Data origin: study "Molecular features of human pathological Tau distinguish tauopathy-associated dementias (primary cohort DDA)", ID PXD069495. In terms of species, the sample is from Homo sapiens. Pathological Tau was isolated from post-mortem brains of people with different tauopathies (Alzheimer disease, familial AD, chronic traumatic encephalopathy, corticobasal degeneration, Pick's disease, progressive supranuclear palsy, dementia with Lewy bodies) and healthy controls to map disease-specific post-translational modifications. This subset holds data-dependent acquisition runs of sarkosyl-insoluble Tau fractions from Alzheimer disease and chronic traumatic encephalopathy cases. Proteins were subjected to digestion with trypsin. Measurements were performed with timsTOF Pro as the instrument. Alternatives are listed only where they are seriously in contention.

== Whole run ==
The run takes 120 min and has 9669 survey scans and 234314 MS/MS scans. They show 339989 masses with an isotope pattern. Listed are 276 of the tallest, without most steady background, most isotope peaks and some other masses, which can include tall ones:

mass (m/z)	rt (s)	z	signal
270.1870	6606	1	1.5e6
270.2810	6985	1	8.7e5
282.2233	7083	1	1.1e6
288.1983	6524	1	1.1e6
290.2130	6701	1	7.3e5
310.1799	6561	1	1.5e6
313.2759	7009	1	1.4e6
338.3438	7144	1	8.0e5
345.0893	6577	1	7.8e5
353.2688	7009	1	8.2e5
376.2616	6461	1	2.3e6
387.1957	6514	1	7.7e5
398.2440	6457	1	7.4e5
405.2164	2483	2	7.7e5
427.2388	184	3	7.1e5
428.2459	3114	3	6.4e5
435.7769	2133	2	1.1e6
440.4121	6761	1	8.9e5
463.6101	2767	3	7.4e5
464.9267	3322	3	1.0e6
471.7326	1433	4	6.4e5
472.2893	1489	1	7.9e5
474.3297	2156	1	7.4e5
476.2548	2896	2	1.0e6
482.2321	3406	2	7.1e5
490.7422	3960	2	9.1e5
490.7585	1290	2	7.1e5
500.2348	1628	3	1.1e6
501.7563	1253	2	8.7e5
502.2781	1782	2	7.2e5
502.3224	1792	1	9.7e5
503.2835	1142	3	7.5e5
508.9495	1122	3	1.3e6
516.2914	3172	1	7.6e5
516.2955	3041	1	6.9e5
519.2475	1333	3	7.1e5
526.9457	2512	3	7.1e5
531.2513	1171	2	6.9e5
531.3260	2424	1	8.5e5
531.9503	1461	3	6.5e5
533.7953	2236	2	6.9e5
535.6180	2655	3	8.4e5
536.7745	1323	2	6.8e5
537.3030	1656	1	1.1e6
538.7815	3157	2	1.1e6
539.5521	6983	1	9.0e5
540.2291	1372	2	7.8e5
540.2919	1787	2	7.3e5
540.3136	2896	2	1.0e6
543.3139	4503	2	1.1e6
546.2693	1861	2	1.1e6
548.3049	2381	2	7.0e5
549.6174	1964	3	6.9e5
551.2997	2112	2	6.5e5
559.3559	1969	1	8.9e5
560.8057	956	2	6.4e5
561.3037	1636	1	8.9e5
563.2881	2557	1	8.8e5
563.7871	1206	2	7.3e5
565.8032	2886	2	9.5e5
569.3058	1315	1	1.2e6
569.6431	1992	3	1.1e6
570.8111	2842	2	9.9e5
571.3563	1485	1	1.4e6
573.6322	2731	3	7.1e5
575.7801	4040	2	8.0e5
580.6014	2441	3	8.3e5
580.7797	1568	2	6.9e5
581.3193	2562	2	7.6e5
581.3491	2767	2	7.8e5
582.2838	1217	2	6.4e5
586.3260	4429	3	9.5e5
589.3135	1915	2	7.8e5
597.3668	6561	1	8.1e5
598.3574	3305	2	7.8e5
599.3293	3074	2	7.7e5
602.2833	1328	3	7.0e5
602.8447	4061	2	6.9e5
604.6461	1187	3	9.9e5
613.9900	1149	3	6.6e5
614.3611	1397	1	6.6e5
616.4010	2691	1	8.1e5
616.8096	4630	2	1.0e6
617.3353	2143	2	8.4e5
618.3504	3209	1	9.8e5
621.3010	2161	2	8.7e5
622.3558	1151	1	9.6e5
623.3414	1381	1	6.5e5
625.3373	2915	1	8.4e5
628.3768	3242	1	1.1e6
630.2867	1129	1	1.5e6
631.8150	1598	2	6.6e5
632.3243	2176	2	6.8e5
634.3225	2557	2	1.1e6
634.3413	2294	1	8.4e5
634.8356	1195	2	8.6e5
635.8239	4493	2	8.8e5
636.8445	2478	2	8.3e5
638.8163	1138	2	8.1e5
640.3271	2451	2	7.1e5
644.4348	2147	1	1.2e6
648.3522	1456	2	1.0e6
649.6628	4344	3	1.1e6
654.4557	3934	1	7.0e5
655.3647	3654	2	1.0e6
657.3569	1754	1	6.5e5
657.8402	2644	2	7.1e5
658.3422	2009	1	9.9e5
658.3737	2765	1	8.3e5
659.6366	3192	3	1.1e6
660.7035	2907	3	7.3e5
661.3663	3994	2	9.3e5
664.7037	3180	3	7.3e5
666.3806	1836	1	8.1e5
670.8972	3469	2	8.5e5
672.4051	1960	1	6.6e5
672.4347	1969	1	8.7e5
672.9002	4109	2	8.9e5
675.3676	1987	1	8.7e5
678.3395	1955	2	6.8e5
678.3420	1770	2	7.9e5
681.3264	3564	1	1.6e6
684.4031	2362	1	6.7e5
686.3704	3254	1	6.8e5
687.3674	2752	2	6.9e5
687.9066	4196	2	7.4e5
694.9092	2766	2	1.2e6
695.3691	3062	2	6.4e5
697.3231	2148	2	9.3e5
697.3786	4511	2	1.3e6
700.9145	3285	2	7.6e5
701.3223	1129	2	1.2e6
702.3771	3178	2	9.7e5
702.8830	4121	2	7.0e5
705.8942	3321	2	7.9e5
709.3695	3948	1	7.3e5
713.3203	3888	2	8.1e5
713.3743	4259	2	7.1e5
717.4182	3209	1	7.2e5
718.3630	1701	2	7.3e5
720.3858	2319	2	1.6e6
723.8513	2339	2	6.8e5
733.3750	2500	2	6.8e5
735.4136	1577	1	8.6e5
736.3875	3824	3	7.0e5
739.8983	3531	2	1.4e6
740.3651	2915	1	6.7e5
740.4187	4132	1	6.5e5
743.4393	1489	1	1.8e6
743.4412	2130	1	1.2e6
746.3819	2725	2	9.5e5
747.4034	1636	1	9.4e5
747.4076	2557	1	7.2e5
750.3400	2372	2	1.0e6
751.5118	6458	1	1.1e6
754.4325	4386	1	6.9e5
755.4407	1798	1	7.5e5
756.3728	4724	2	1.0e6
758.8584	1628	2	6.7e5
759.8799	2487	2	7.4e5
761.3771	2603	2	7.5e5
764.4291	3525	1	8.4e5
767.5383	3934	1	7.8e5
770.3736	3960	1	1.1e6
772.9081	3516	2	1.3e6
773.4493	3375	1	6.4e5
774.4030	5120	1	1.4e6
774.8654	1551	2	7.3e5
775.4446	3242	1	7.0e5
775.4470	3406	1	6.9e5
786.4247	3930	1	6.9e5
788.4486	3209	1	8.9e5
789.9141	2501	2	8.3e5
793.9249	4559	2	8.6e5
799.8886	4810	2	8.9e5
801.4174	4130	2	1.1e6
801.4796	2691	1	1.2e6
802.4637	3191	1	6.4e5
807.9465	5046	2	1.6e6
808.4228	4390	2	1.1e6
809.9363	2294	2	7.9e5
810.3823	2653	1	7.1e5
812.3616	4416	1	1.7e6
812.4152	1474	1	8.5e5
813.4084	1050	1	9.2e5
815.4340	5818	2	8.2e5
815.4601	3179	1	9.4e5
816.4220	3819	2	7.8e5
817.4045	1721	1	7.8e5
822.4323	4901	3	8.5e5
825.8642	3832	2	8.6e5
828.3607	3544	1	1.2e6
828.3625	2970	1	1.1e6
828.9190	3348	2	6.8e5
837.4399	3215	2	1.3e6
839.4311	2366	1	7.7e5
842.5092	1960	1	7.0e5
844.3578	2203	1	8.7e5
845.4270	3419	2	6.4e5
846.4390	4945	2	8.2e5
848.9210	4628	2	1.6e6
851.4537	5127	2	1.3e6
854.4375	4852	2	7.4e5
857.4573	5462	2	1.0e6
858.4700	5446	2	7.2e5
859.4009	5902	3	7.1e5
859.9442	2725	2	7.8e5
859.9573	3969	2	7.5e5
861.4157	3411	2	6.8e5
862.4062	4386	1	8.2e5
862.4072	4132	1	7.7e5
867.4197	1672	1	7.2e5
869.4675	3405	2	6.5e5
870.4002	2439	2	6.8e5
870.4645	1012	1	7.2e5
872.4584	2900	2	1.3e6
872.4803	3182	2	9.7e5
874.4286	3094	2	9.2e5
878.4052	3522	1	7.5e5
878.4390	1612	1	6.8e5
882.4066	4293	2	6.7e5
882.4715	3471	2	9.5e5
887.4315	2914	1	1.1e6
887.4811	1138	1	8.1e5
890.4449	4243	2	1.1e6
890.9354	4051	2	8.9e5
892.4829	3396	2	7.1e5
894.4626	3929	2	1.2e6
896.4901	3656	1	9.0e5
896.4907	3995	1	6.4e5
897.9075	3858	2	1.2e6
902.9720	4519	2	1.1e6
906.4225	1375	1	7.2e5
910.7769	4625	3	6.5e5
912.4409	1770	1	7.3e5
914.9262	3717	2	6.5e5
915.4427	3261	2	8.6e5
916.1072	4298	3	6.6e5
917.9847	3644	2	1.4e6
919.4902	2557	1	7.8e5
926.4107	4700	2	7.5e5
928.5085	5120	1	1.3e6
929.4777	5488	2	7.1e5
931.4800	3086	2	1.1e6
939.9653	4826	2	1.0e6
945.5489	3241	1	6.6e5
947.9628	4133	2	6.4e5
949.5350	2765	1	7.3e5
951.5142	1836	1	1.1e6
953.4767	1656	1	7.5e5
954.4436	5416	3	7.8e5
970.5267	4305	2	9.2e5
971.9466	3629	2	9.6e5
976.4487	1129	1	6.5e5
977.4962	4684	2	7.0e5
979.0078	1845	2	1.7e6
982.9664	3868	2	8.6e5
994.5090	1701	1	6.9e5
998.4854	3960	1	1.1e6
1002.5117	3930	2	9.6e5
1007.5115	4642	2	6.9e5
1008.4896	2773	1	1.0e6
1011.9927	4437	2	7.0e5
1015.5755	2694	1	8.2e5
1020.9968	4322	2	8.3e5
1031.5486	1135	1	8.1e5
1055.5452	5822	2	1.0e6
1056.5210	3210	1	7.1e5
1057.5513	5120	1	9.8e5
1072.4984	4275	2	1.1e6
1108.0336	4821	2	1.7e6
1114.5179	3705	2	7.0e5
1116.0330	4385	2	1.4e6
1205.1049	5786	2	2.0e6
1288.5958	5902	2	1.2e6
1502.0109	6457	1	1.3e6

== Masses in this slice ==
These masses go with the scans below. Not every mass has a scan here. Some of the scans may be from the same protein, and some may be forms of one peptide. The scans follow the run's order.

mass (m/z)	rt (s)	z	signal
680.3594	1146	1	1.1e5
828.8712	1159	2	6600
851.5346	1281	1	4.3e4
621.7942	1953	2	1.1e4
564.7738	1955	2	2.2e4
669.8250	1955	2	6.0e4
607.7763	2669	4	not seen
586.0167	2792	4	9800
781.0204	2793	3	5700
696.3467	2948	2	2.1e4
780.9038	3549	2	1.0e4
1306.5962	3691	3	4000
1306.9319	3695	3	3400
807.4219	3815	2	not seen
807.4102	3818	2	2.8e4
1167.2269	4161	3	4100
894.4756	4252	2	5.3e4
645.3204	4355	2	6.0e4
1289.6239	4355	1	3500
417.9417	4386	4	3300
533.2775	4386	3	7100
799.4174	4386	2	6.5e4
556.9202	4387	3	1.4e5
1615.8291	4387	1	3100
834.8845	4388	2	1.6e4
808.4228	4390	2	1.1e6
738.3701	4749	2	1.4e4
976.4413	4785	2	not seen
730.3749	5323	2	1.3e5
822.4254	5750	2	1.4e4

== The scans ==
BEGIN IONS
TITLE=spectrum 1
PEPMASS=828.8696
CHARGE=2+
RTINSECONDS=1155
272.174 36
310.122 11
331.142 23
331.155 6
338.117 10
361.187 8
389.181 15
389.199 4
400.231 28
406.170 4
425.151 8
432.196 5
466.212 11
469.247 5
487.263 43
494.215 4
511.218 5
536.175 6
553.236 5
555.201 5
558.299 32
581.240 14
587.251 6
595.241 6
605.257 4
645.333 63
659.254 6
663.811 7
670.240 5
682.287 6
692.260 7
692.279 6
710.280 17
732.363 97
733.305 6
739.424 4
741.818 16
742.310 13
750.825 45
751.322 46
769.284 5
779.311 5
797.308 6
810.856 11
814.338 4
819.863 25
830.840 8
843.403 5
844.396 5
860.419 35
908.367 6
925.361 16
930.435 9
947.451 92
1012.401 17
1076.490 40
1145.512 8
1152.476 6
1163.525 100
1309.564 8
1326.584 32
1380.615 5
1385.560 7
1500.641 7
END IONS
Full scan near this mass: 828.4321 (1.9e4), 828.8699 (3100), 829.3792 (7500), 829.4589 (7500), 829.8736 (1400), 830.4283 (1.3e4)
Assignment: GVC[+71.0371]YSESQSSASQPR
Certainty: 99%
Source protein: H(+)/Cl(-) exchange transporter 6 (CLCN6, P51797)
Annotation: y2 = 272.174; internal-C[+71.0371]Y-CO = 310.122; b3 = 331.142; internal-C[+71.0371]Y = 338.117; y3 = 400.231; internal-C[+71.0371]YS = 425.151; a4 = 466.212; y4-H2O = 469.247; y4 = 487.263; b4 = 494.215; y5 = 558.299; b5 = 581.240; y6 = 645.333; y12^2 = 663.811; a6 = 682.287; b6-H2O = 692.279; b6 = 710.280; y7 = 732.363; y13-H2O^2 = 741.818; y13-NH3^2 = 742.310; y13^2 = 750.825; y13^2 isotope = 751.322; b7-H2O = 779.311; b7 = 797.308; prec-H2O^2 = 819.863; y8-NH3 = 843.403; y8 = 860.419; b8 = 925.361; y9-NH3 = 930.435; y9 = 947.451; b9 = 1012.401; y10 = 1076.490; y11-H2O = 1145.512; b11-H2O = 1152.476; y11 = 1163.525; y12-NH3 = 1309.564; y12 = 1326.584; b13 = 1385.560; y13 = 1500.641

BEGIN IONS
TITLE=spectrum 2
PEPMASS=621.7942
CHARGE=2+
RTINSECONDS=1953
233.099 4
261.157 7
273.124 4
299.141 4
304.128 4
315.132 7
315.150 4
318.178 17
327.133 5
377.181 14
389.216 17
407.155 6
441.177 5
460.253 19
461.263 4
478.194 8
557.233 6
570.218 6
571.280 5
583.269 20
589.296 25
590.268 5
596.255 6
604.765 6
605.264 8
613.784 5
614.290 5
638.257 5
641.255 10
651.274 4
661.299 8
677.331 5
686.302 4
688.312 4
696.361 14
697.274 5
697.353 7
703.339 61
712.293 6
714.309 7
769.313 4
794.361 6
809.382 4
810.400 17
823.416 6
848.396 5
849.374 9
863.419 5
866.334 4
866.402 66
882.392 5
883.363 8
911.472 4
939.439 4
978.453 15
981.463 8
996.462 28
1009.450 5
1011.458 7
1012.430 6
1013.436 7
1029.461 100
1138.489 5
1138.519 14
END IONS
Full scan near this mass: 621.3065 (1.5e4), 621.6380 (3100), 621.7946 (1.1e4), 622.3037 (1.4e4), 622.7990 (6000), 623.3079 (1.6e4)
Assignment: NVYYNEAAGNK
Certainty: 99%
Source protein: Tubulin beta-2A chain (TUBB2A, Q13885)
Annotation: y2 = 261.157; internal-YY-CO = 299.141; internal-NEA = 315.132; y3 = 318.178; internal-YY = 327.133; b3 = 377.181; y4 = 389.216; internal-YNE = 407.155; internal-YYN = 441.177; y5 = 460.253; internal-YNEA = 478.194; internal-YYNE = 570.218; y6-H2O = 571.280; y6 = 589.296; y7 = 703.339; y8-H2O = 848.396; y8-NH3 = 849.374; y8 = 866.402; y9-H2O = 1011.458; y9 = 1029.461

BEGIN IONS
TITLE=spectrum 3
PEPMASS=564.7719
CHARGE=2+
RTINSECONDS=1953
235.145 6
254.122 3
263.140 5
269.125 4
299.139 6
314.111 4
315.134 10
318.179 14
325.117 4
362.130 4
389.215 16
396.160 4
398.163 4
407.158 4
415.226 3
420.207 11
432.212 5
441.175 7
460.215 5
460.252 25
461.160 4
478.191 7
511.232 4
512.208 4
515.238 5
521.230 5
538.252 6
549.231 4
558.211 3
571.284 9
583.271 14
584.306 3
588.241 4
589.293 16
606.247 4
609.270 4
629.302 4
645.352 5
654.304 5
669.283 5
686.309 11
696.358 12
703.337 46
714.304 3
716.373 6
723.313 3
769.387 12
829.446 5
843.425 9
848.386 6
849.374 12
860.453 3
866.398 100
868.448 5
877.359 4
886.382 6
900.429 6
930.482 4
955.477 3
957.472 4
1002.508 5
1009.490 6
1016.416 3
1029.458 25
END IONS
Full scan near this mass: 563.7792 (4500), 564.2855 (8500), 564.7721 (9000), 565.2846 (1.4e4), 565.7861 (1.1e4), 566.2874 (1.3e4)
Against scan 2, this peptide measures about 114.04 Da lighter. Shared peaks include that scan's y3, y4, y5, y6, y7, y8 and y9. Shifted by that mass: scan 2's b3 to 263.140 (b2 here).
Assignment: VYYNEAAGNK
Certainty: 99%
Source protein: Tubulin beta-2A chain (TUBB2A, Q13885)
Annotation: a2 = 235.145; b2 = 263.140; y3 = 318.179; y4 = 389.215; internal-YNE = 407.158; internal-YYN = 441.175; y5 = 460.252; internal-YNEA = 478.191; y9^2 = 515.238; y6-H2O = 571.284; y6 = 589.293; b5 = 669.283; y7-NH3 = 686.309; y7 = 703.337; y8-H2O = 848.386; y8-NH3 = 849.374; y8 = 866.398; y9 = 1029.458

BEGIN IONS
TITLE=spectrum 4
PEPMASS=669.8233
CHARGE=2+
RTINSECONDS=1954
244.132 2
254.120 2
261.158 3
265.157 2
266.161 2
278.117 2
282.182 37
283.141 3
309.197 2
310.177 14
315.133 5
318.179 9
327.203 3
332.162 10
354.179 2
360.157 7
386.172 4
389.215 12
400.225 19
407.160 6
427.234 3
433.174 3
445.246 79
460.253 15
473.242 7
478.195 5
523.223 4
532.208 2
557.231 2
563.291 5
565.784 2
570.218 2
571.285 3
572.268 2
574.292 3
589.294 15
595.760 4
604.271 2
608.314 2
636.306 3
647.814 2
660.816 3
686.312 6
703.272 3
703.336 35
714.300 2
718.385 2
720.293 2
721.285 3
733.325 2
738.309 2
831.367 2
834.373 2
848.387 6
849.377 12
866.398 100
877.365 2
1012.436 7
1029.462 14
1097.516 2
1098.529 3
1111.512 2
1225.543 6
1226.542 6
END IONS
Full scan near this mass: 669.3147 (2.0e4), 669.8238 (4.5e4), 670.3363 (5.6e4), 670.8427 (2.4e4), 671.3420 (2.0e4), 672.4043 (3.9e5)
Assignment: no reliable match

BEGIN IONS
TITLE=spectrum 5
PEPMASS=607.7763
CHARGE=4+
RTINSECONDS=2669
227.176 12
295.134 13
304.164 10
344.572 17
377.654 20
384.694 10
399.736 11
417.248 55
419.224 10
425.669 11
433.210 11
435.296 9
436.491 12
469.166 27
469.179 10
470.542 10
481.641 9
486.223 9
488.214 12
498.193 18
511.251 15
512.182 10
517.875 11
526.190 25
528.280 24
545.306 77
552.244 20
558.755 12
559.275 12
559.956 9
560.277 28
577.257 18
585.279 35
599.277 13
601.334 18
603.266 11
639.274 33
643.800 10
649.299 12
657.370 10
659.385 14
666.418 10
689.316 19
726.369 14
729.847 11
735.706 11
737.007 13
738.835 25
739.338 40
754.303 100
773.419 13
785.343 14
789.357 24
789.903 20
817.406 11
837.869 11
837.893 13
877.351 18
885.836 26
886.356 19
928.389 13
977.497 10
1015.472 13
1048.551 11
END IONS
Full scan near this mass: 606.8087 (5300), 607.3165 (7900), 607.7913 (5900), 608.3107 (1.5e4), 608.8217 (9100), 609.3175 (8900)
Assignment: SDEHGIDPTGSYHGDSDLQLER
Certainty: 99%
Source protein: Tubulin beta-2A chain (TUBB2A, Q13885) (or a close relative)
Annotation: y2 = 304.164; b7^2 = 377.654; y3 = 417.248; b4 = 469.166; a5 = 498.193; b5 = 526.190; y4-NH3 = 528.280; y4 = 545.306; y10^2 = 585.279; prec-H2O^4 = 603.266; b6 = 639.274; y13-H2O^2 = 729.847; y13^2 = 738.835; y13^2 isotope = 739.338; b7 = 754.303; y6 = 773.419; y14^2 = 789.357; y15^2 = 837.893; b17^2 = 885.836; y9-NH3 = 1015.472

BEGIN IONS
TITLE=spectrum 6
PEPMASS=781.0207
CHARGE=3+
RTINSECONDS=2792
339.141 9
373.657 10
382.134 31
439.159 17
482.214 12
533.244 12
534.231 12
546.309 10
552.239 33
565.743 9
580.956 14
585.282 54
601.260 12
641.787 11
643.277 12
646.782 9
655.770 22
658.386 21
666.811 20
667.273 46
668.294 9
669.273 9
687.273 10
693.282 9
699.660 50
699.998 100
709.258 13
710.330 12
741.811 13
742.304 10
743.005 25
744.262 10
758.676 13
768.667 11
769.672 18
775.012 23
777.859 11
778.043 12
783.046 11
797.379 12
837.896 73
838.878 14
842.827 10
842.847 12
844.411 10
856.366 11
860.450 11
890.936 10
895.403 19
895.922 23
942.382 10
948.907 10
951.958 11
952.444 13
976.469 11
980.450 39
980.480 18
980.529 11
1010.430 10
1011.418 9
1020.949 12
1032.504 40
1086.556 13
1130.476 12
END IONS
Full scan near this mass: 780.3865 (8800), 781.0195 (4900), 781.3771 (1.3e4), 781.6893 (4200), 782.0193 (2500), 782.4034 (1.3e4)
Relative to scan 5, the neutral mass is about 87.04 Da lighter. Recurring here: that scan's y10^2 and y15^2. Shifted by that mass: scan 5's b4 to 382.134 (b3 here), b5 to 439.159 (b4 here), b6 to 552.239 (b5 here), b7 to 667.273 (b6 here).
Assignment: DEHGIDPTGSYHGDSDLQLER
Certainty: 99%
Source protein: Tubulin beta-2A chain (TUBB2A, Q13885) (or a close relative)
Annotation: b7-H2O^2 = 373.657; b3 = 382.134; b4 = 439.159; b5-H2O = 534.231; b5 = 552.239; y10^2 = 585.282; y5 = 658.386; y11^2 = 666.811; b6 = 667.273; y19^3 = 699.660; y19^3 isotope = 699.998; y12^2 = 710.330; prec-H2O^3 = 775.012; y15^2 = 837.896; y7 = 860.450; y16^2 = 895.403; y17^2 = 951.958; y18^2 = 980.450; b19-H2O^2 = 1010.430; y9 = 1032.504

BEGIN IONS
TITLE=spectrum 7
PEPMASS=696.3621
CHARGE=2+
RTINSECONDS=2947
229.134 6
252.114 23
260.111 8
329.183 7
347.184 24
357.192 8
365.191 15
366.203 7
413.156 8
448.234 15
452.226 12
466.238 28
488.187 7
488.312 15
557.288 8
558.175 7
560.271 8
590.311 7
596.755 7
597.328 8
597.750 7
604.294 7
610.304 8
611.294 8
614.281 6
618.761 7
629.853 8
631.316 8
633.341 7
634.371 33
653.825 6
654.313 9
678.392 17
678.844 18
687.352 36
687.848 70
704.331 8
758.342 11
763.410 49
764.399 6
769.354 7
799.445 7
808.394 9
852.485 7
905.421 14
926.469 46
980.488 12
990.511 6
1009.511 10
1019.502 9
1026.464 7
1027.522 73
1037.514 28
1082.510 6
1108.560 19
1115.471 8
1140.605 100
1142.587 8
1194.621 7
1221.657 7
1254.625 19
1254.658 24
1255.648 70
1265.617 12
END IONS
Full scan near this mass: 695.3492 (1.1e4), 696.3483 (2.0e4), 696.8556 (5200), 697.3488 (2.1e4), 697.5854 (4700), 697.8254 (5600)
Assignment: HNLTYEFLQAR
Certainty: 99%
Source protein: H(+)/Cl(-) exchange transporter 6 (CLCN6, P51797)
Annotation: b2 = 252.114; internal-NLT = 329.183; b3-H2O = 347.184; y3-NH3 = 357.192; b3 = 365.191; b4-H2O = 448.234; b4 = 466.238; b5-H2O = 611.294; y5 = 634.371; prec-H2O^2 = 687.352; prec-NH3^2 = 687.848; b6 = 758.342; y6 = 763.410; b7 = 905.421; y7 = 926.469; y8-H2O = 1009.511; y8 = 1027.522; y9 = 1140.605; y10 = 1254.658

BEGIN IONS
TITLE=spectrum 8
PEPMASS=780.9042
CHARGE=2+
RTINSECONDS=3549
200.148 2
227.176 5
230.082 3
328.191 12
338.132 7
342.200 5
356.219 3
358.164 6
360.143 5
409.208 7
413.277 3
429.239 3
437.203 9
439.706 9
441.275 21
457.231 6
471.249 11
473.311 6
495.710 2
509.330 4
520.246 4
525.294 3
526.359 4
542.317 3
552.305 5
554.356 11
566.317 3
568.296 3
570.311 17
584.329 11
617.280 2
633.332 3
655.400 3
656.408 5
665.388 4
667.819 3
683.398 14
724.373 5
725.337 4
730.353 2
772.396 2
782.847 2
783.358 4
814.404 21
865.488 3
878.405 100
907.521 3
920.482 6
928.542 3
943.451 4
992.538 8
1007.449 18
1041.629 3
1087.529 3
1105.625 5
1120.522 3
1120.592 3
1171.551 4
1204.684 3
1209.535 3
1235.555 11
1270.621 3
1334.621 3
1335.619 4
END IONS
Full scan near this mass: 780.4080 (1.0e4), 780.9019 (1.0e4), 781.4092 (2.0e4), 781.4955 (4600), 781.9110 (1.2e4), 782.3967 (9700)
Assignment: ILVDLEPGTM[+15.9949]DSVR
Certainty: 45%
Next best: ILVDLEP[+15.9949]GTMDSVR (confidence 45%); something else (confidence 10%)
Source protein: Tubulin beta-2A chain (TUBB2A, Q13885) (or a close relative)
Annotation under the best match: b2 = 227.176; internal-DLE = 358.164; a4 = 413.277; y8^2 = 439.706; b4 = 441.275; internal-VDLE = 457.231; y9-NH3^2 = 495.710; a5 = 526.359; b5 = 554.356; a6 = 655.400; b6-H2O = 665.388; y12^2 = 667.819; b6 = 683.398; prec-NH3^2 = 772.396; y8-CH4SO = 814.404; y8 = 878.405; y9-CH4SO = 943.451; y9 = 1007.449; y10 = 1120.522; y11 = 1235.555; y12 = 1334.621; y12 isotope = 1335.619

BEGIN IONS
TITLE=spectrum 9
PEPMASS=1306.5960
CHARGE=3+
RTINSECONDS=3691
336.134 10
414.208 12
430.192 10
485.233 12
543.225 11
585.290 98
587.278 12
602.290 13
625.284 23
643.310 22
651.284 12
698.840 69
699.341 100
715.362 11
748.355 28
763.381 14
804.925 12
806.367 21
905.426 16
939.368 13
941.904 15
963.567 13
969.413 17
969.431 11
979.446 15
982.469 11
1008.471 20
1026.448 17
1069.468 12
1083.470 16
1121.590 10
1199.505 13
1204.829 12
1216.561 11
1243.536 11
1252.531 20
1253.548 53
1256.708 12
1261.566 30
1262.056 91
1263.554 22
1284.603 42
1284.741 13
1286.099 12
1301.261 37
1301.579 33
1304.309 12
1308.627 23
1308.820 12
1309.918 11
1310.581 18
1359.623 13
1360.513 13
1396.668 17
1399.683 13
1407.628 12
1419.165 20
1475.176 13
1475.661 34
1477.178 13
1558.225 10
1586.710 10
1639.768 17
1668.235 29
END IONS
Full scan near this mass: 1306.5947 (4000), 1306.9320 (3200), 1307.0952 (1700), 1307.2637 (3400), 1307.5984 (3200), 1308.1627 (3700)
Assignment: AAEAAASAYYNPGNPHNVYM[+15.9949]PTSQPPPPPYYPPEDK
Certainty: 90%
Source protein: WW domain-binding protein 2 (WBP2, Q969T9)
Annotation: b6 = 485.233; y5 = 585.290; b8-H2O = 625.284; b8 = 643.310; y12^2 = 698.840; y12^2 isotope = 699.341; y6 = 748.355; b9 = 806.367; y16^2 = 905.426; b10 = 969.431; y8 = 1008.471; b11 = 1083.470; b24-H2O^2 = 1252.531; b24^2 = 1261.566; b25-NH3^2 = 1301.579; y12 = 1396.668; y26^2 = 1475.176

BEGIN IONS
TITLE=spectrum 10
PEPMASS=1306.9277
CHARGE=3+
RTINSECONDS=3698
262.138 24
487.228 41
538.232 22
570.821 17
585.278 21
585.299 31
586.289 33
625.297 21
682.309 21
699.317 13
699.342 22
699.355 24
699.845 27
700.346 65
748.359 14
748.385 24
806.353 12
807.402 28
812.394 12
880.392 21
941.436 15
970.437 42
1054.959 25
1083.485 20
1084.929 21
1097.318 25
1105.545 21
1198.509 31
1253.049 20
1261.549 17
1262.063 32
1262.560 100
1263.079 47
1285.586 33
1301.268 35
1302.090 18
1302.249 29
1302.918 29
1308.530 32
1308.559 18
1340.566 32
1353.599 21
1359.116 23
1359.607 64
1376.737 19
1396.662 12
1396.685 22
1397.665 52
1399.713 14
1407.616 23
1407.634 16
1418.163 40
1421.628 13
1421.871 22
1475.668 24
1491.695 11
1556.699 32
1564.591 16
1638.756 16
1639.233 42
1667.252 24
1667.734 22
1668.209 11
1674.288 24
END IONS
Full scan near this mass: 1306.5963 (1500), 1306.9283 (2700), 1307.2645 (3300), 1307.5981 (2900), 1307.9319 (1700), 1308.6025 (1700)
Assignment: AAEAAASAYYNPGNPHNVYM[+15.9949]PTSQPPPPPYYPPEDK via the M+1 peak
Certainty: 25%
Next best: AAEAAASAYYN[+0.9840]P[+15.9949]GNPHNVYMPTSQPPPPPYYPPEDK (confidence 5%); something else (confidence 70%)
Source protein: WW domain-binding protein 2 (WBP2, Q969T9), if the peptide is right
Annotation under the best match: y2 = 262.138; y5 = 585.278; b8-H2O = 625.297; y6 = 748.359; b9 = 806.353; y17-NH3^2 = 970.437; b20^2 = 1054.959; b11 = 1083.485; b24-NH3^2 = 1253.049; b24^2 = 1261.549; y12 = 1396.685; y25^2 = 1418.163; y27^2 = 1556.699; b31^2 = 1667.252

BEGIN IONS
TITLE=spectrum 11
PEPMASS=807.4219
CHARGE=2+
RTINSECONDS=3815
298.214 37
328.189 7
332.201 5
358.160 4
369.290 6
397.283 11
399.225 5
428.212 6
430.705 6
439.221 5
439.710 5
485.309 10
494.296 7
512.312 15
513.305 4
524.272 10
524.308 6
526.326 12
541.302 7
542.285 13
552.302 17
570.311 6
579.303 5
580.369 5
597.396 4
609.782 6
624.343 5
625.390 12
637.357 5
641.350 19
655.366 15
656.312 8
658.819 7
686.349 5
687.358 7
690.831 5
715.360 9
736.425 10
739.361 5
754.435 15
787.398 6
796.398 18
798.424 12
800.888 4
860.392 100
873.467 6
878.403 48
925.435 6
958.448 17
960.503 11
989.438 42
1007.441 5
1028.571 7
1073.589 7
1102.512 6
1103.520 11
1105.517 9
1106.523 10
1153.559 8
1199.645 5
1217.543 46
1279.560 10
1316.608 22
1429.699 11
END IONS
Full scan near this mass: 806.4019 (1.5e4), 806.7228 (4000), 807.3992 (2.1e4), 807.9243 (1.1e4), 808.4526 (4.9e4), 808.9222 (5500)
Assignment: AILVDLEPGT[-18.0106]M[+15.9949]DSVR
Certainty: 10%
Next best: AILVDLEP[+15.9949]GTMD[-18.0106]SVR (confidence 10%); AILVDLEPGTM[+15.9949]DS[-18.0106]VR (confidence 10%); AILVDLEPGTM[+15.9949]D[-18.0106]SVR (confidence 10%); something else (confidence 60%)
Source protein: Tubulin beta-2A chain (TUBB2A, Q13885) (or a close relative), if the peptide is right
Annotation under the best match: b3 = 298.214; internal-LVD = 328.189; internal-DLE = 358.160; a4 = 369.290; b4 = 397.283; y8^2 = 430.705; b5-H2O = 494.296; b5 = 512.312; a6 = 597.396; b6 = 625.390; y12^2 = 658.819; y13^2 = 715.360; b7-H2O = 736.425; b7 = 754.435; y8-CH4SO = 796.398; prec-H2O^2 = 798.424; y8 = 860.392; y9-CH4SO = 925.435; y9 = 989.438; y10 = 1102.512; y11 = 1217.543; y12 = 1316.608; y13 = 1429.699

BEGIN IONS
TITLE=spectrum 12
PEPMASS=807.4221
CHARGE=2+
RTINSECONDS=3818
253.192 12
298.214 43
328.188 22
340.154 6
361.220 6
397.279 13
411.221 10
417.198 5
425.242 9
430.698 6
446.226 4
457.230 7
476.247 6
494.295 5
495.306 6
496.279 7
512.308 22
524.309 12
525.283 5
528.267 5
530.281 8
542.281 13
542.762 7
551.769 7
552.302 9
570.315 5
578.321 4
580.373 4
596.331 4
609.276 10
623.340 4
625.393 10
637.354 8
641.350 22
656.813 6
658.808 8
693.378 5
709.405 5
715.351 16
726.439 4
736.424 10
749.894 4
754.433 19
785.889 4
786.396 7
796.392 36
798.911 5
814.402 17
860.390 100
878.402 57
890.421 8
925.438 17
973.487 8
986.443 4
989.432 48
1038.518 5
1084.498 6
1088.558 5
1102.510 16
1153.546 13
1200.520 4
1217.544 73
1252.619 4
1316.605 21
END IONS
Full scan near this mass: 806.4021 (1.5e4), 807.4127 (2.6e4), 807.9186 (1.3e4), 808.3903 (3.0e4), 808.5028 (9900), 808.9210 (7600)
Assignment: AILVDLEPGT[-18.0106]M[+15.9949]DSVR
Certainty: 85%
Next best: something else (confidence 15%)
Source protein: Tubulin beta-2A chain (TUBB2A, Q13885) (or a close relative)
Annotation: b3 = 298.214; internal-LVD = 328.188; y3 = 361.220; b4 = 397.279; y8^2 = 430.698; internal-VDLE = 457.230; y4 = 476.247; b5-H2O = 494.295; b5 = 512.308; y10-H2O^2 = 542.762; y10^2 = 551.769; y11^2 = 609.276; b6 = 625.393; y12^2 = 658.808; y13^2 = 715.351; a7 = 726.439; b7-H2O = 736.424; b7 = 754.433; y8-CH4SO = 796.392; y8 = 860.390; y9-CH4SO = 925.438; y9 = 989.432; y10-CH4SO = 1038.518; y10-H2O = 1084.498; y10 = 1102.510; y11-CH4SO = 1153.546; y11-NH3 = 1200.520; y11 = 1217.544; y12-CH4SO = 1252.619; y12 = 1316.605

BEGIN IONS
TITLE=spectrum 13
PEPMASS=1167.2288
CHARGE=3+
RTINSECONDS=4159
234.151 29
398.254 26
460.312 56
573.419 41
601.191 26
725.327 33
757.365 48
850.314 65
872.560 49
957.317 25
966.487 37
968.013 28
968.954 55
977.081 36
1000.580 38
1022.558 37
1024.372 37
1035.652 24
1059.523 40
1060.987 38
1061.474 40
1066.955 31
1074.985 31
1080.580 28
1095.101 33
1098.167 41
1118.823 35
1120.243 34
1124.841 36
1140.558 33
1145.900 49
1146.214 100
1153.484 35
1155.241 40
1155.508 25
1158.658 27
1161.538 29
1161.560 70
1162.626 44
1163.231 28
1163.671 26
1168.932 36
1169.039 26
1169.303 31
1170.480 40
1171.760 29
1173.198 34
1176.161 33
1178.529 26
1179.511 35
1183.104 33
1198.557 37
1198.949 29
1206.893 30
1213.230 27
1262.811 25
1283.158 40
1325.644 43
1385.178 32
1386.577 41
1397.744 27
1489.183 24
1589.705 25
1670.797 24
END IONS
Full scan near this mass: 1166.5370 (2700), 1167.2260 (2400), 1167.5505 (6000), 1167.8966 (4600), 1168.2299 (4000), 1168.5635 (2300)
Assignment: KESESC[+71.0371]DC[+71.0371]LQGFQLTHSLGGGTGSGM[+15.9949]GTLLISK
Certainty: 60%
Next best: something else (confidence 40%)
Source protein: Tubulin beta-2A chain (TUBB2A, Q13885) (or a close relative), if the peptide is right
Annotation: y4 = 460.312; b7 = 850.314; y10 = 1022.558; b8 = 1024.372; b18^2 = 1074.985; y22-H2O^2 = 1080.580; prec-NH3^3 = 1161.538; y12-H2O = 1162.626; y26^2 = 1325.644

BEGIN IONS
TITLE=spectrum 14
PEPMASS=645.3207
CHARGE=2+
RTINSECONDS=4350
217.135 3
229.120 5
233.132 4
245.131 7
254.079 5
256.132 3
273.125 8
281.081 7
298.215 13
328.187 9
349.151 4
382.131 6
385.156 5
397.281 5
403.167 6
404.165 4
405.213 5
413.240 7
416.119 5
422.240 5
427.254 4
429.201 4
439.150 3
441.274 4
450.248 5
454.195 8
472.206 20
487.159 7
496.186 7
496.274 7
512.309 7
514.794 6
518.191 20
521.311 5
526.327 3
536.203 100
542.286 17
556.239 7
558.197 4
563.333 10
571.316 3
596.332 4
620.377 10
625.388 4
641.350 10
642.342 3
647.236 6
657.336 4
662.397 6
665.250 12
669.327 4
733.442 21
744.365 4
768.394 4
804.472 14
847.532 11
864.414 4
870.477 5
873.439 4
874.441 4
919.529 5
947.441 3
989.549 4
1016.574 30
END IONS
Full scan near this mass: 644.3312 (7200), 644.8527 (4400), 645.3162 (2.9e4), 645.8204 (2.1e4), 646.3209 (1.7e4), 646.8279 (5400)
Relative to scan 12, the neutral mass is about 324.20 Da lighter. Recurring here: scan 12's b3, b4, b5 and b6.
Assignment: AILVDLEPGTM[+15.9949]D
Certainty: 98%
Source protein: Tubulin beta-2A chain (TUBB2A, Q13885) (or a close relative)
Annotation: internal-PGT = 256.132; y2 = 281.081; b3 = 298.215; internal-LVD = 328.187; y3 = 382.131; b4 = 397.281; internal-PGTM[+15.9949] = 403.167; y4 = 439.150; internal-ILVD = 441.274; y5-CH4SO = 472.206; b5 = 512.309; y5-H2O = 518.191; y5 = 536.203; b6 = 625.388; y6-H2O = 647.236; y6 = 665.250

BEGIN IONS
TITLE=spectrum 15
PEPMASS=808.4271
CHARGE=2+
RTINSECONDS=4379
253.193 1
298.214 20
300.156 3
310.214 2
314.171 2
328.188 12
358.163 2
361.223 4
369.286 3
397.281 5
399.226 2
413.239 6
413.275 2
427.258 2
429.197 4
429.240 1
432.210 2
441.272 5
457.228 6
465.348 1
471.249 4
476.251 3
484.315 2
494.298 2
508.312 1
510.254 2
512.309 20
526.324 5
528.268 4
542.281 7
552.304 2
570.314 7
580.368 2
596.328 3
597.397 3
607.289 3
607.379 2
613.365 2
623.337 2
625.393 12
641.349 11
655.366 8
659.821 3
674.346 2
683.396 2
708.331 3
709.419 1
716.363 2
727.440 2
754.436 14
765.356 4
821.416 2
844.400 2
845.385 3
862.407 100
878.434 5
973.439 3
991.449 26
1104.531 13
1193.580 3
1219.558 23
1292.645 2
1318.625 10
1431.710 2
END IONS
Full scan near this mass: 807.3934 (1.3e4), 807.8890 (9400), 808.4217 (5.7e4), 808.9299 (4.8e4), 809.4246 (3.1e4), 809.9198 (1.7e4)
Against scan 12, this peptide measures about 2.01 Da heavier. The peaks in common include scan 12's b3, b4, b5, b6, b7, y3 and y4. Moved by the same mass: that scan's y8 to 862.407, y9 to 991.449, y10 to 1104.531, y11 to 1219.558, y12 to 1318.625.
Assignment: AILVDLEPGTMDSVR
Certainty: 99%
Source protein: Tubulin beta-2A chain (TUBB2A, Q13885) (or a close relative)
Annotation: b3 = 298.214; internal-LVD = 328.188; internal-DLE = 358.163; y3 = 361.223; a4 = 369.286; b4 = 397.281; internal-ILVD = 441.272; internal-VDLE = 457.228; y4 = 476.251; a5 = 484.315; b5-H2O = 494.298; b5 = 512.309; a6 = 597.397; y5 = 607.289; b6-H2O = 607.379; b6 = 625.393; y12^2 = 659.821; y6 = 708.331; y13^2 = 716.363; b7 = 754.436; y7 = 765.356; y8-H2O = 844.400; y8-NH3 = 845.385; y8 = 862.407; y9-H2O = 973.439; y9 = 991.449; y10 = 1104.531; y11 = 1219.558; y12 = 1318.625; y13 = 1431.710

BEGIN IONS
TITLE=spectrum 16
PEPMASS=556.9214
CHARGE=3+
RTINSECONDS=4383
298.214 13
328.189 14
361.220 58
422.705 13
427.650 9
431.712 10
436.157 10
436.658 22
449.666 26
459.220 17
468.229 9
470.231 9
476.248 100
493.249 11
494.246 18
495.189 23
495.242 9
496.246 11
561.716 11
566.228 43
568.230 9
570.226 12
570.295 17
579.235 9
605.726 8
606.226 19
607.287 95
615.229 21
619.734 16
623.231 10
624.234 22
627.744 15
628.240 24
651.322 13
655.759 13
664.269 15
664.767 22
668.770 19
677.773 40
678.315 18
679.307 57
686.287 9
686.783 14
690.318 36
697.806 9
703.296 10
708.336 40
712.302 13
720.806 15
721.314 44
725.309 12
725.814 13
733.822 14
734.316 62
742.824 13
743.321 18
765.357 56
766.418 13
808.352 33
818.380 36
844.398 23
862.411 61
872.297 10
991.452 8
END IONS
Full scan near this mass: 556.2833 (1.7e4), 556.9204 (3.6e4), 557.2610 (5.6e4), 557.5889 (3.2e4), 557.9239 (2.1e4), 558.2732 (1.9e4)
Against scan 15, this peptide measures about 52.90 Da heavier. Shared peaks include scan 15's b3, y3, y4, y5, y6, y7, y8 and y9. Shifted by that mass, divided by the ion's charge: that scan's y13^2 to 742.824.
Assignment: AILVDLEPGTMDSVR plus an iron(III) ion in place of three protons (+52.911 Da), site not determined
Certainty: 90%
Source protein: Tubulin beta-2A chain (TUBB2A, Q13885) (or a close relative)
Annotation: b3 = 298.214; y3 = 361.220; y8-H2O^2 = 422.705; y8^2 = 431.712; y4-NH3 = 459.220; y4 = 476.248; y5 = 607.287; y11-H2O^2 = 627.744; y12-NH3^2 = 677.773; b6 = 678.315; y6-H2O = 690.318; y6 = 708.336; y13-H2O^2 = 733.822; y13-NH3^2 = 734.316; y13^2 = 742.824; y13^2 isotope = 743.321; y7 = 765.357; y8-H2O = 844.398; y8 = 862.411; y9 = 991.452

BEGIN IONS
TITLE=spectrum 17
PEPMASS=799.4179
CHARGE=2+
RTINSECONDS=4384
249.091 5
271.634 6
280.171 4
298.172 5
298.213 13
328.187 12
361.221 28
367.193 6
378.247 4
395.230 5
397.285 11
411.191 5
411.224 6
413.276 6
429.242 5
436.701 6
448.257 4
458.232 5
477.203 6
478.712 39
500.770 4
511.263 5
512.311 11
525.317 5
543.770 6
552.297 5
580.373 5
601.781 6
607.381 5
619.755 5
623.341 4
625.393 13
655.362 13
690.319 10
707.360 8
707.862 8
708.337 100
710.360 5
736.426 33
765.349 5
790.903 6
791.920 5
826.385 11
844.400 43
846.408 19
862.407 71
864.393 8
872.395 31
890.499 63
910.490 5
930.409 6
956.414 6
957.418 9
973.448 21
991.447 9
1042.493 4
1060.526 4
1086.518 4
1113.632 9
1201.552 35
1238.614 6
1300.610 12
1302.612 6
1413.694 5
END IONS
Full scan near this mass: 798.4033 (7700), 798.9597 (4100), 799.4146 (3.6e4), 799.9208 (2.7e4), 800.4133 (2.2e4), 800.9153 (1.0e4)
Assignment: AILVDLEPGTMD[-18.0106]SVR
Certainty: 45%
Next best: AILVDLE[-18.0106]PGTMDSVR (confidence 25%); AILVDLEPGT[-18.0106]MDSVR (confidence 15%); something else (confidence 15%)
Source protein: Tubulin beta-2A chain (TUBB2A, Q13885) (or a close relative)
Annotation under the best match: b3 = 298.213; internal-LVD = 328.187; y3 = 361.221; b4 = 397.285; y4 = 458.232; y9-NH3^2 = 478.712; b5 = 512.311; y10^2 = 543.770; b6-H2O = 607.381; b6 = 625.393; y6 = 690.319; y13^2 = 707.360; y13^2 isotope = 707.862; b7-H2O = 736.426; prec-NH3^2 = 790.903; y8-H2O = 826.385; y8 = 844.400; b9-H2O = 890.499; y9-NH3 = 956.414; y9 = 973.448; y10 = 1086.518; y11 = 1201.552; y12 = 1300.610; y13 = 1413.694

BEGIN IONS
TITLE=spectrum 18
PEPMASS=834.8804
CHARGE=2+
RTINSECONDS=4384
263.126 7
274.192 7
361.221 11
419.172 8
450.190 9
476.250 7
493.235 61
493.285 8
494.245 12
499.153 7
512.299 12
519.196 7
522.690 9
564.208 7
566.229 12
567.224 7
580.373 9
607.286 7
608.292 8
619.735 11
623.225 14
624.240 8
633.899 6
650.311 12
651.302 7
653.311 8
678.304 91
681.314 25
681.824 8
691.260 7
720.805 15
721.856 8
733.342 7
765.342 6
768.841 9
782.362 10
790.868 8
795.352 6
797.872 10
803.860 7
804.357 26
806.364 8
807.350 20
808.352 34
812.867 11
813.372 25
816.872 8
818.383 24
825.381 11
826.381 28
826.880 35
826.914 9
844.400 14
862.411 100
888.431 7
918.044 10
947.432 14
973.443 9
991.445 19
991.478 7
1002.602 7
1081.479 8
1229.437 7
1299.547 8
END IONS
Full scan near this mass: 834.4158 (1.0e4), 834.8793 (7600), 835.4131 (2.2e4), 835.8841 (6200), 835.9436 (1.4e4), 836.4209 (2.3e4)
Same neutral mass as scan 16, in a different charge state and at about the same time. The peaks in common include scan 16's b6, y3, y4, y5, y7, y8 and y9.
Assignment: AILVDLEPGTMDSVR plus an iron(III) ion in place of three protons (+52.911 Da), site not determined
Certainty: 90%
Source protein: Tubulin beta-2A chain (TUBB2A, Q13885) (or a close relative)
Annotation: y2 = 274.192; y3 = 361.221; y4 = 476.250; y5 = 607.286; a6 = 650.311; b6 = 678.304; y7 = 765.342; b7 = 807.350; y8-H2O = 844.400; y8 = 862.411; y9-H2O = 973.443; y9 = 991.445

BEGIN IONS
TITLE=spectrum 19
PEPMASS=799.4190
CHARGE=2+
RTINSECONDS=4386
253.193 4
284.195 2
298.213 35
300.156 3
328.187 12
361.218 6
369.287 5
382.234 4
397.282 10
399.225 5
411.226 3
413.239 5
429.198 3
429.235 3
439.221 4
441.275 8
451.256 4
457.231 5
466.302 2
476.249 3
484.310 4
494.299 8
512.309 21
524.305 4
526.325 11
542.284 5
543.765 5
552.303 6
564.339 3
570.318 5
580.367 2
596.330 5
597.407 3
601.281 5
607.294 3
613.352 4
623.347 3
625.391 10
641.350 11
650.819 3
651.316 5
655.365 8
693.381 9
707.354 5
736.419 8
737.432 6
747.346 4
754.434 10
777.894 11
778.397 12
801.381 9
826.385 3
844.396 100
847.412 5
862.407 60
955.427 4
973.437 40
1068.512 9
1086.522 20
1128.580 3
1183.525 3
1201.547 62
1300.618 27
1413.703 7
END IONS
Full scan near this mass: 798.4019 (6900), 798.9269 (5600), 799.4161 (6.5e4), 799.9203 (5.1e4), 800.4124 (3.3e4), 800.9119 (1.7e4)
Compared with scan 12, this peptide measures about 16.01 Da lighter. Recurring here: scan 12's b3, b4, b5, b6, b7, y3 and y4. Shifted by that mass, divided by the ion's charge: scan 12's y8 to 844.396, y9 to 973.437, y10 to 1086.522, y10^2 to 543.765, y11 to 1201.547.
Assignment: AILVDLEPGT[-18.0106]MDSVR
Certainty: 85%
Next best: something else (confidence 15%)
Source protein: Tubulin beta-2A chain (TUBB2A, Q13885) (or a close relative)
Annotation: b3 = 298.213; internal-LVD = 328.187; y3 = 361.218; a4 = 369.287; b4 = 397.282; internal-VDLE = 457.231; y4 = 476.249; a5 = 484.310; b5-H2O = 494.299; b5 = 512.309; y10^2 = 543.765; y11^2 = 601.281; y5 = 607.294; b6 = 625.391; y12^2 = 650.819; y13^2 = 707.354; b7-H2O = 736.419; y7 = 747.346; b7 = 754.434; y8-H2O = 826.385; y8 = 844.396; y9-H2O = 955.427; y9 = 973.437; y10-H2O = 1068.512; y10 = 1086.522; y11-H2O = 1183.525; y11 = 1201.547; y12 = 1300.618; y13 = 1413.703

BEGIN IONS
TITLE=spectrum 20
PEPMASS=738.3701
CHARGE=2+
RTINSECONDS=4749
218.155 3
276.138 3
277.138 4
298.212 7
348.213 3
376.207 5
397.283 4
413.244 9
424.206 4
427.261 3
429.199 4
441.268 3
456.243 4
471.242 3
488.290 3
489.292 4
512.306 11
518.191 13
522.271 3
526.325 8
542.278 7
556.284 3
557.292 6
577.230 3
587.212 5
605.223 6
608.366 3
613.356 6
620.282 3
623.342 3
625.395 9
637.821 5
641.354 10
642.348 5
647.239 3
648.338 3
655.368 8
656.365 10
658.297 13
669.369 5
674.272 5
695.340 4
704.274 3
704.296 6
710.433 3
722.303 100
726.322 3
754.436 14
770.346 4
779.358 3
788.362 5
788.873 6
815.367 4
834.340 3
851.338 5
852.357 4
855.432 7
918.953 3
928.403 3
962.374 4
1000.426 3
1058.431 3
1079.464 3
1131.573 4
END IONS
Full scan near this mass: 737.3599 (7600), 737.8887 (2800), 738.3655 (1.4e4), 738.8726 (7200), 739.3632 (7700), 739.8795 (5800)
Assignment: AILVDLEP[+15.9949]GTMDSV
Certainty: 50%
Next best: AILVDLEPGTM[+15.9949]DSV (confidence 30%); something else (confidence 20%)
Source protein: Tubulin beta-2A chain (TUBB2A, Q13885) (or a close relative), if the peptide is right
Annotation under the best match: b3 = 298.212; b4 = 397.283; internal-ILVD = 441.268; b5 = 512.306; internal-P[+15.9949]GTMD = 518.191; internal-P[+15.9949]GTMDS = 605.223; b6 = 625.395; y7-H2O = 704.296; y7 = 722.303; b7 = 754.436; y8 = 851.338; y10 = 1079.464

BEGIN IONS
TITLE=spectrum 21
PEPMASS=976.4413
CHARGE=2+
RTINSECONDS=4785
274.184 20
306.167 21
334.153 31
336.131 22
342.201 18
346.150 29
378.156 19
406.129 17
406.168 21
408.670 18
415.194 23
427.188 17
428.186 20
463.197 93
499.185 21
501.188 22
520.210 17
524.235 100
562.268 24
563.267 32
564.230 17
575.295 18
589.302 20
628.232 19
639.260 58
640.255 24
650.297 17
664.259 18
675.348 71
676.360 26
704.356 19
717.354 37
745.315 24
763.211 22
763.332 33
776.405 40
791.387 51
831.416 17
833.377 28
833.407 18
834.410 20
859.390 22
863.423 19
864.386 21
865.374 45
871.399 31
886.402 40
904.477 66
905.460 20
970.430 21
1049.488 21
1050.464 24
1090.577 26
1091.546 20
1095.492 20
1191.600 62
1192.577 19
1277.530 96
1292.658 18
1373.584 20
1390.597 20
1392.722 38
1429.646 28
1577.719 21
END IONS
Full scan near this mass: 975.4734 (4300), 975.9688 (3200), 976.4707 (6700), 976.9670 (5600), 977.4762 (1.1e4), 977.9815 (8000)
Assignment: FWEVISDEHGIDPTGSY
Certainty: 90%
Source protein: Tubulin beta-2A chain (TUBB2A, Q13885) (or a close relative)
Annotation: b2 = 334.153; internal-EVI = 342.201; internal-WEV = 415.194; y4 = 427.188; b3 = 463.197; y5 = 524.235; b4 = 562.268; y6 = 639.260; b5 = 675.348; b15-H2O^2 = 833.377; b7-H2O = 859.390; y12 = 1277.530; y13 = 1390.597

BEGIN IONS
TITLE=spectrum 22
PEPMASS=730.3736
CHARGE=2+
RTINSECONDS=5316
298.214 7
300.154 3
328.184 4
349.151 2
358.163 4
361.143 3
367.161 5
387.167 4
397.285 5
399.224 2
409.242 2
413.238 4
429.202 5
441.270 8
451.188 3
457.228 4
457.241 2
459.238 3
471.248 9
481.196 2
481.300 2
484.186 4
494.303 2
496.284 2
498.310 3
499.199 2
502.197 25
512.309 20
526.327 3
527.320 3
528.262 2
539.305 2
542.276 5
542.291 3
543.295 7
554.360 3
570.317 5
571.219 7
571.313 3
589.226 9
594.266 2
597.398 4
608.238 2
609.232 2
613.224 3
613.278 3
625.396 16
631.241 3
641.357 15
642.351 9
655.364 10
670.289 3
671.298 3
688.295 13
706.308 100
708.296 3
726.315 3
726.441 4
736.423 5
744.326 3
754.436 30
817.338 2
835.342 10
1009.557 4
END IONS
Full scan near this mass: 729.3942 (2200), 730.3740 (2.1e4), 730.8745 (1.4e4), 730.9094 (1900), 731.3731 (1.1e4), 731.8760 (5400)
Compared with scan 15, this peptide measures about 156.11 Da lighter. Shared peaks include scan 15's b3, b4, b5, b6 and b7. Shifted by that mass: that scan's y5 to 451.188 (y4 here), y8 to 706.308 (y7 here), y9 to 835.342 (y8 here).
Assignment: AILVDLEPGTMDSV
Certainty: 90%
Source protein: Tubulin beta-2A chain (TUBB2A, Q13885) (or a close relative)
Annotation: b3 = 298.214; internal-DLE = 358.163; b4 = 397.285; internal-ILVD = 441.270; y4 = 451.188; internal-VDLE = 457.228; b5-H2O = 494.303; internal-PGTMD = 502.197; b5 = 512.309; internal-PGTMDS = 589.226; a6 = 597.398; b6 = 625.396; y7-H2O = 688.295; y7 = 706.308; a7 = 726.441; b7-H2O = 736.423; b7 = 754.436; y8-H2O = 817.338; y8 = 835.342; b10 = 1009.557

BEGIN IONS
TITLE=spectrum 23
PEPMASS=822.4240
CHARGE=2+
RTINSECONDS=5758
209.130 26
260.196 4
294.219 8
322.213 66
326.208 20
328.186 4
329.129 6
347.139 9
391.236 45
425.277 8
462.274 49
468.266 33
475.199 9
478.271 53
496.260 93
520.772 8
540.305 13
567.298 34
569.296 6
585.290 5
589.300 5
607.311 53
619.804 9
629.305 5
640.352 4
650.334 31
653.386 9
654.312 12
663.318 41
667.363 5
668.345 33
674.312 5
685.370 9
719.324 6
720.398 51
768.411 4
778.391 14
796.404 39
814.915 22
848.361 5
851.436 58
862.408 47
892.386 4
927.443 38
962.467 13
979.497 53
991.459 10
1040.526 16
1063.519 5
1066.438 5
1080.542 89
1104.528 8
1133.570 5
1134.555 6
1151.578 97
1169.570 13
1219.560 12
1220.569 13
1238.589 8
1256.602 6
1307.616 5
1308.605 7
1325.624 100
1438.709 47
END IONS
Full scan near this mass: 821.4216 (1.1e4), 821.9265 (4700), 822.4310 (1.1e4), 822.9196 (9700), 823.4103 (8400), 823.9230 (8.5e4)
Assignment: [+27.9949]-AILVDLEPGTMDSVR
Certainty: 35%
Next best: something else (confidence 65%)
Source protein: Tubulin beta-2A chain (TUBB2A, Q13885) (or a close relative), if the peptide is right
Annotation: b3 = 326.208; b4 = 425.277; b5 = 540.305; b6 = 653.386; y8 = 862.408; y9 = 991.459; y10 = 1104.528; y11 = 1219.560; y11 isotope = 1220.569

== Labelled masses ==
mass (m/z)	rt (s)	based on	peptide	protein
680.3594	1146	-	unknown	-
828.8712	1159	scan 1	GVC[+71.0371]YSESQSSASQPR	CLCN6
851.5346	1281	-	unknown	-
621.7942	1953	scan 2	NVYYNEAAGNK	TUBB2A
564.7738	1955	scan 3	VYYNEAAGNK	TUBB2A
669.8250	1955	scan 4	unknown	-
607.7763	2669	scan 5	SDEHGIDPTGSYHGDSDLQLER	TUBB2A (or a close relative)
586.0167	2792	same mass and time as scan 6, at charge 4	DEHGIDPTGSYHGDSDLQLER	TUBB2A (or a close relative)
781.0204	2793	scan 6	DEHGIDPTGSYHGDSDLQLER	TUBB2A (or a close relative)
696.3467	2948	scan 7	HNLTYEFLQAR	CLCN6
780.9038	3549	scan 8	ILVDLEPGTM[+15.9949]DSVR (site uncertain)	TUBB2A (or a close relative)
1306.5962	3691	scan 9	AAEAAASAYYNPGNPHNVYM[+15.9949]PTSQPPPPPYYPPEDK	WBP2
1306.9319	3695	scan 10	AAEAAASAYYNPGNPHNVYM[+15.9949]PTSQPPPPPYYPPEDK via the M+1 peak (only a guess)	WBP2, if the peptide is right
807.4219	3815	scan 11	AILVDLEPGT[-18.0106]M[+15.9949]DSVR (only a guess)	TUBB2A (or a close relative), if the peptide is right
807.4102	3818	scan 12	AILVDLEPGT[-18.0106]M[+15.9949]DSVR	TUBB2A (or a close relative)
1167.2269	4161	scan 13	KESESC[+71.0371]DC[+71.0371]LQGFQLTHSLGGGTGSGM[+15.9949]GTLLISK (uncertain)	TUBB2A (or a close relative), if the peptide is right
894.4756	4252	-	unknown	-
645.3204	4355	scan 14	AILVDLEPGTM[+15.9949]D	TUBB2A (or a close relative)
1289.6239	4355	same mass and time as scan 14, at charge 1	AILVDLEPGTM[+15.9949]D	TUBB2A (or a close relative)
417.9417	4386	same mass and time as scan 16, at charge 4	AILVDLEPGTMDSVR with an iron(III) ion in place of three protons (+52.911 Da) (unlocalised)	TUBB2A (or a close relative)
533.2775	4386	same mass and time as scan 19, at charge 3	AILVDLEPGT[-18.0106]MDSVR	TUBB2A (or a close relative)
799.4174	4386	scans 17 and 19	AILVDLEPGT[-18.0106]MDSVR	TUBB2A (or a close relative)
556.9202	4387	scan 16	AILVDLEPGTMDSVR with an iron(III) ion in place of three protons (+52.911 Da) (unlocalised)	TUBB2A (or a close relative)
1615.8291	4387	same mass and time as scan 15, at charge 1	AILVDLEPGTMDSVR	TUBB2A (or a close relative)
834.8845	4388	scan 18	AILVDLEPGTMDSVR, carrying an iron(III) ion in place of three protons (+52.911 Da) at an undetermined site	TUBB2A (or a close relative)
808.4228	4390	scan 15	AILVDLEPGTMDSVR	TUBB2A (or a close relative)
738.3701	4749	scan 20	AILVDLEP[+15.9949]GTMDSV (only a guess)	TUBB2A (or a close relative), if the peptide is right
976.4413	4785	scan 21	FWEVISDEHGIDPTGSY	TUBB2A (or a close relative)
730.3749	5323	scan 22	AILVDLEPGTMDSV	TUBB2A (or a close relative)
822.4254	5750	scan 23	[+27.9949]-AILVDLEPGTMDSVR (only a guess)	TUBB2A (or a close relative), if the peptide is right

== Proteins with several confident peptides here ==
- Scans 1 and 7: 2 peptides of H(+)/Cl(-) exchange transporter 6 (CLCN6, P51797). These scans cover residues 757-771 and 851-861 of its 869 residues.
- Scans 2, 3, 5, 6, 8, 12, 14, 15, 16, 17, 18, 19, 21 and 22: 9 peptides of Tubulin beta-2A chain (TUBB2A, Q13885). These scans cover residues 20-46, 48-58 and 63-77 of its 445 residues. 7 of the peptides could also come from a close relative. Scans 11, 13, 20 and 23 may belong here too.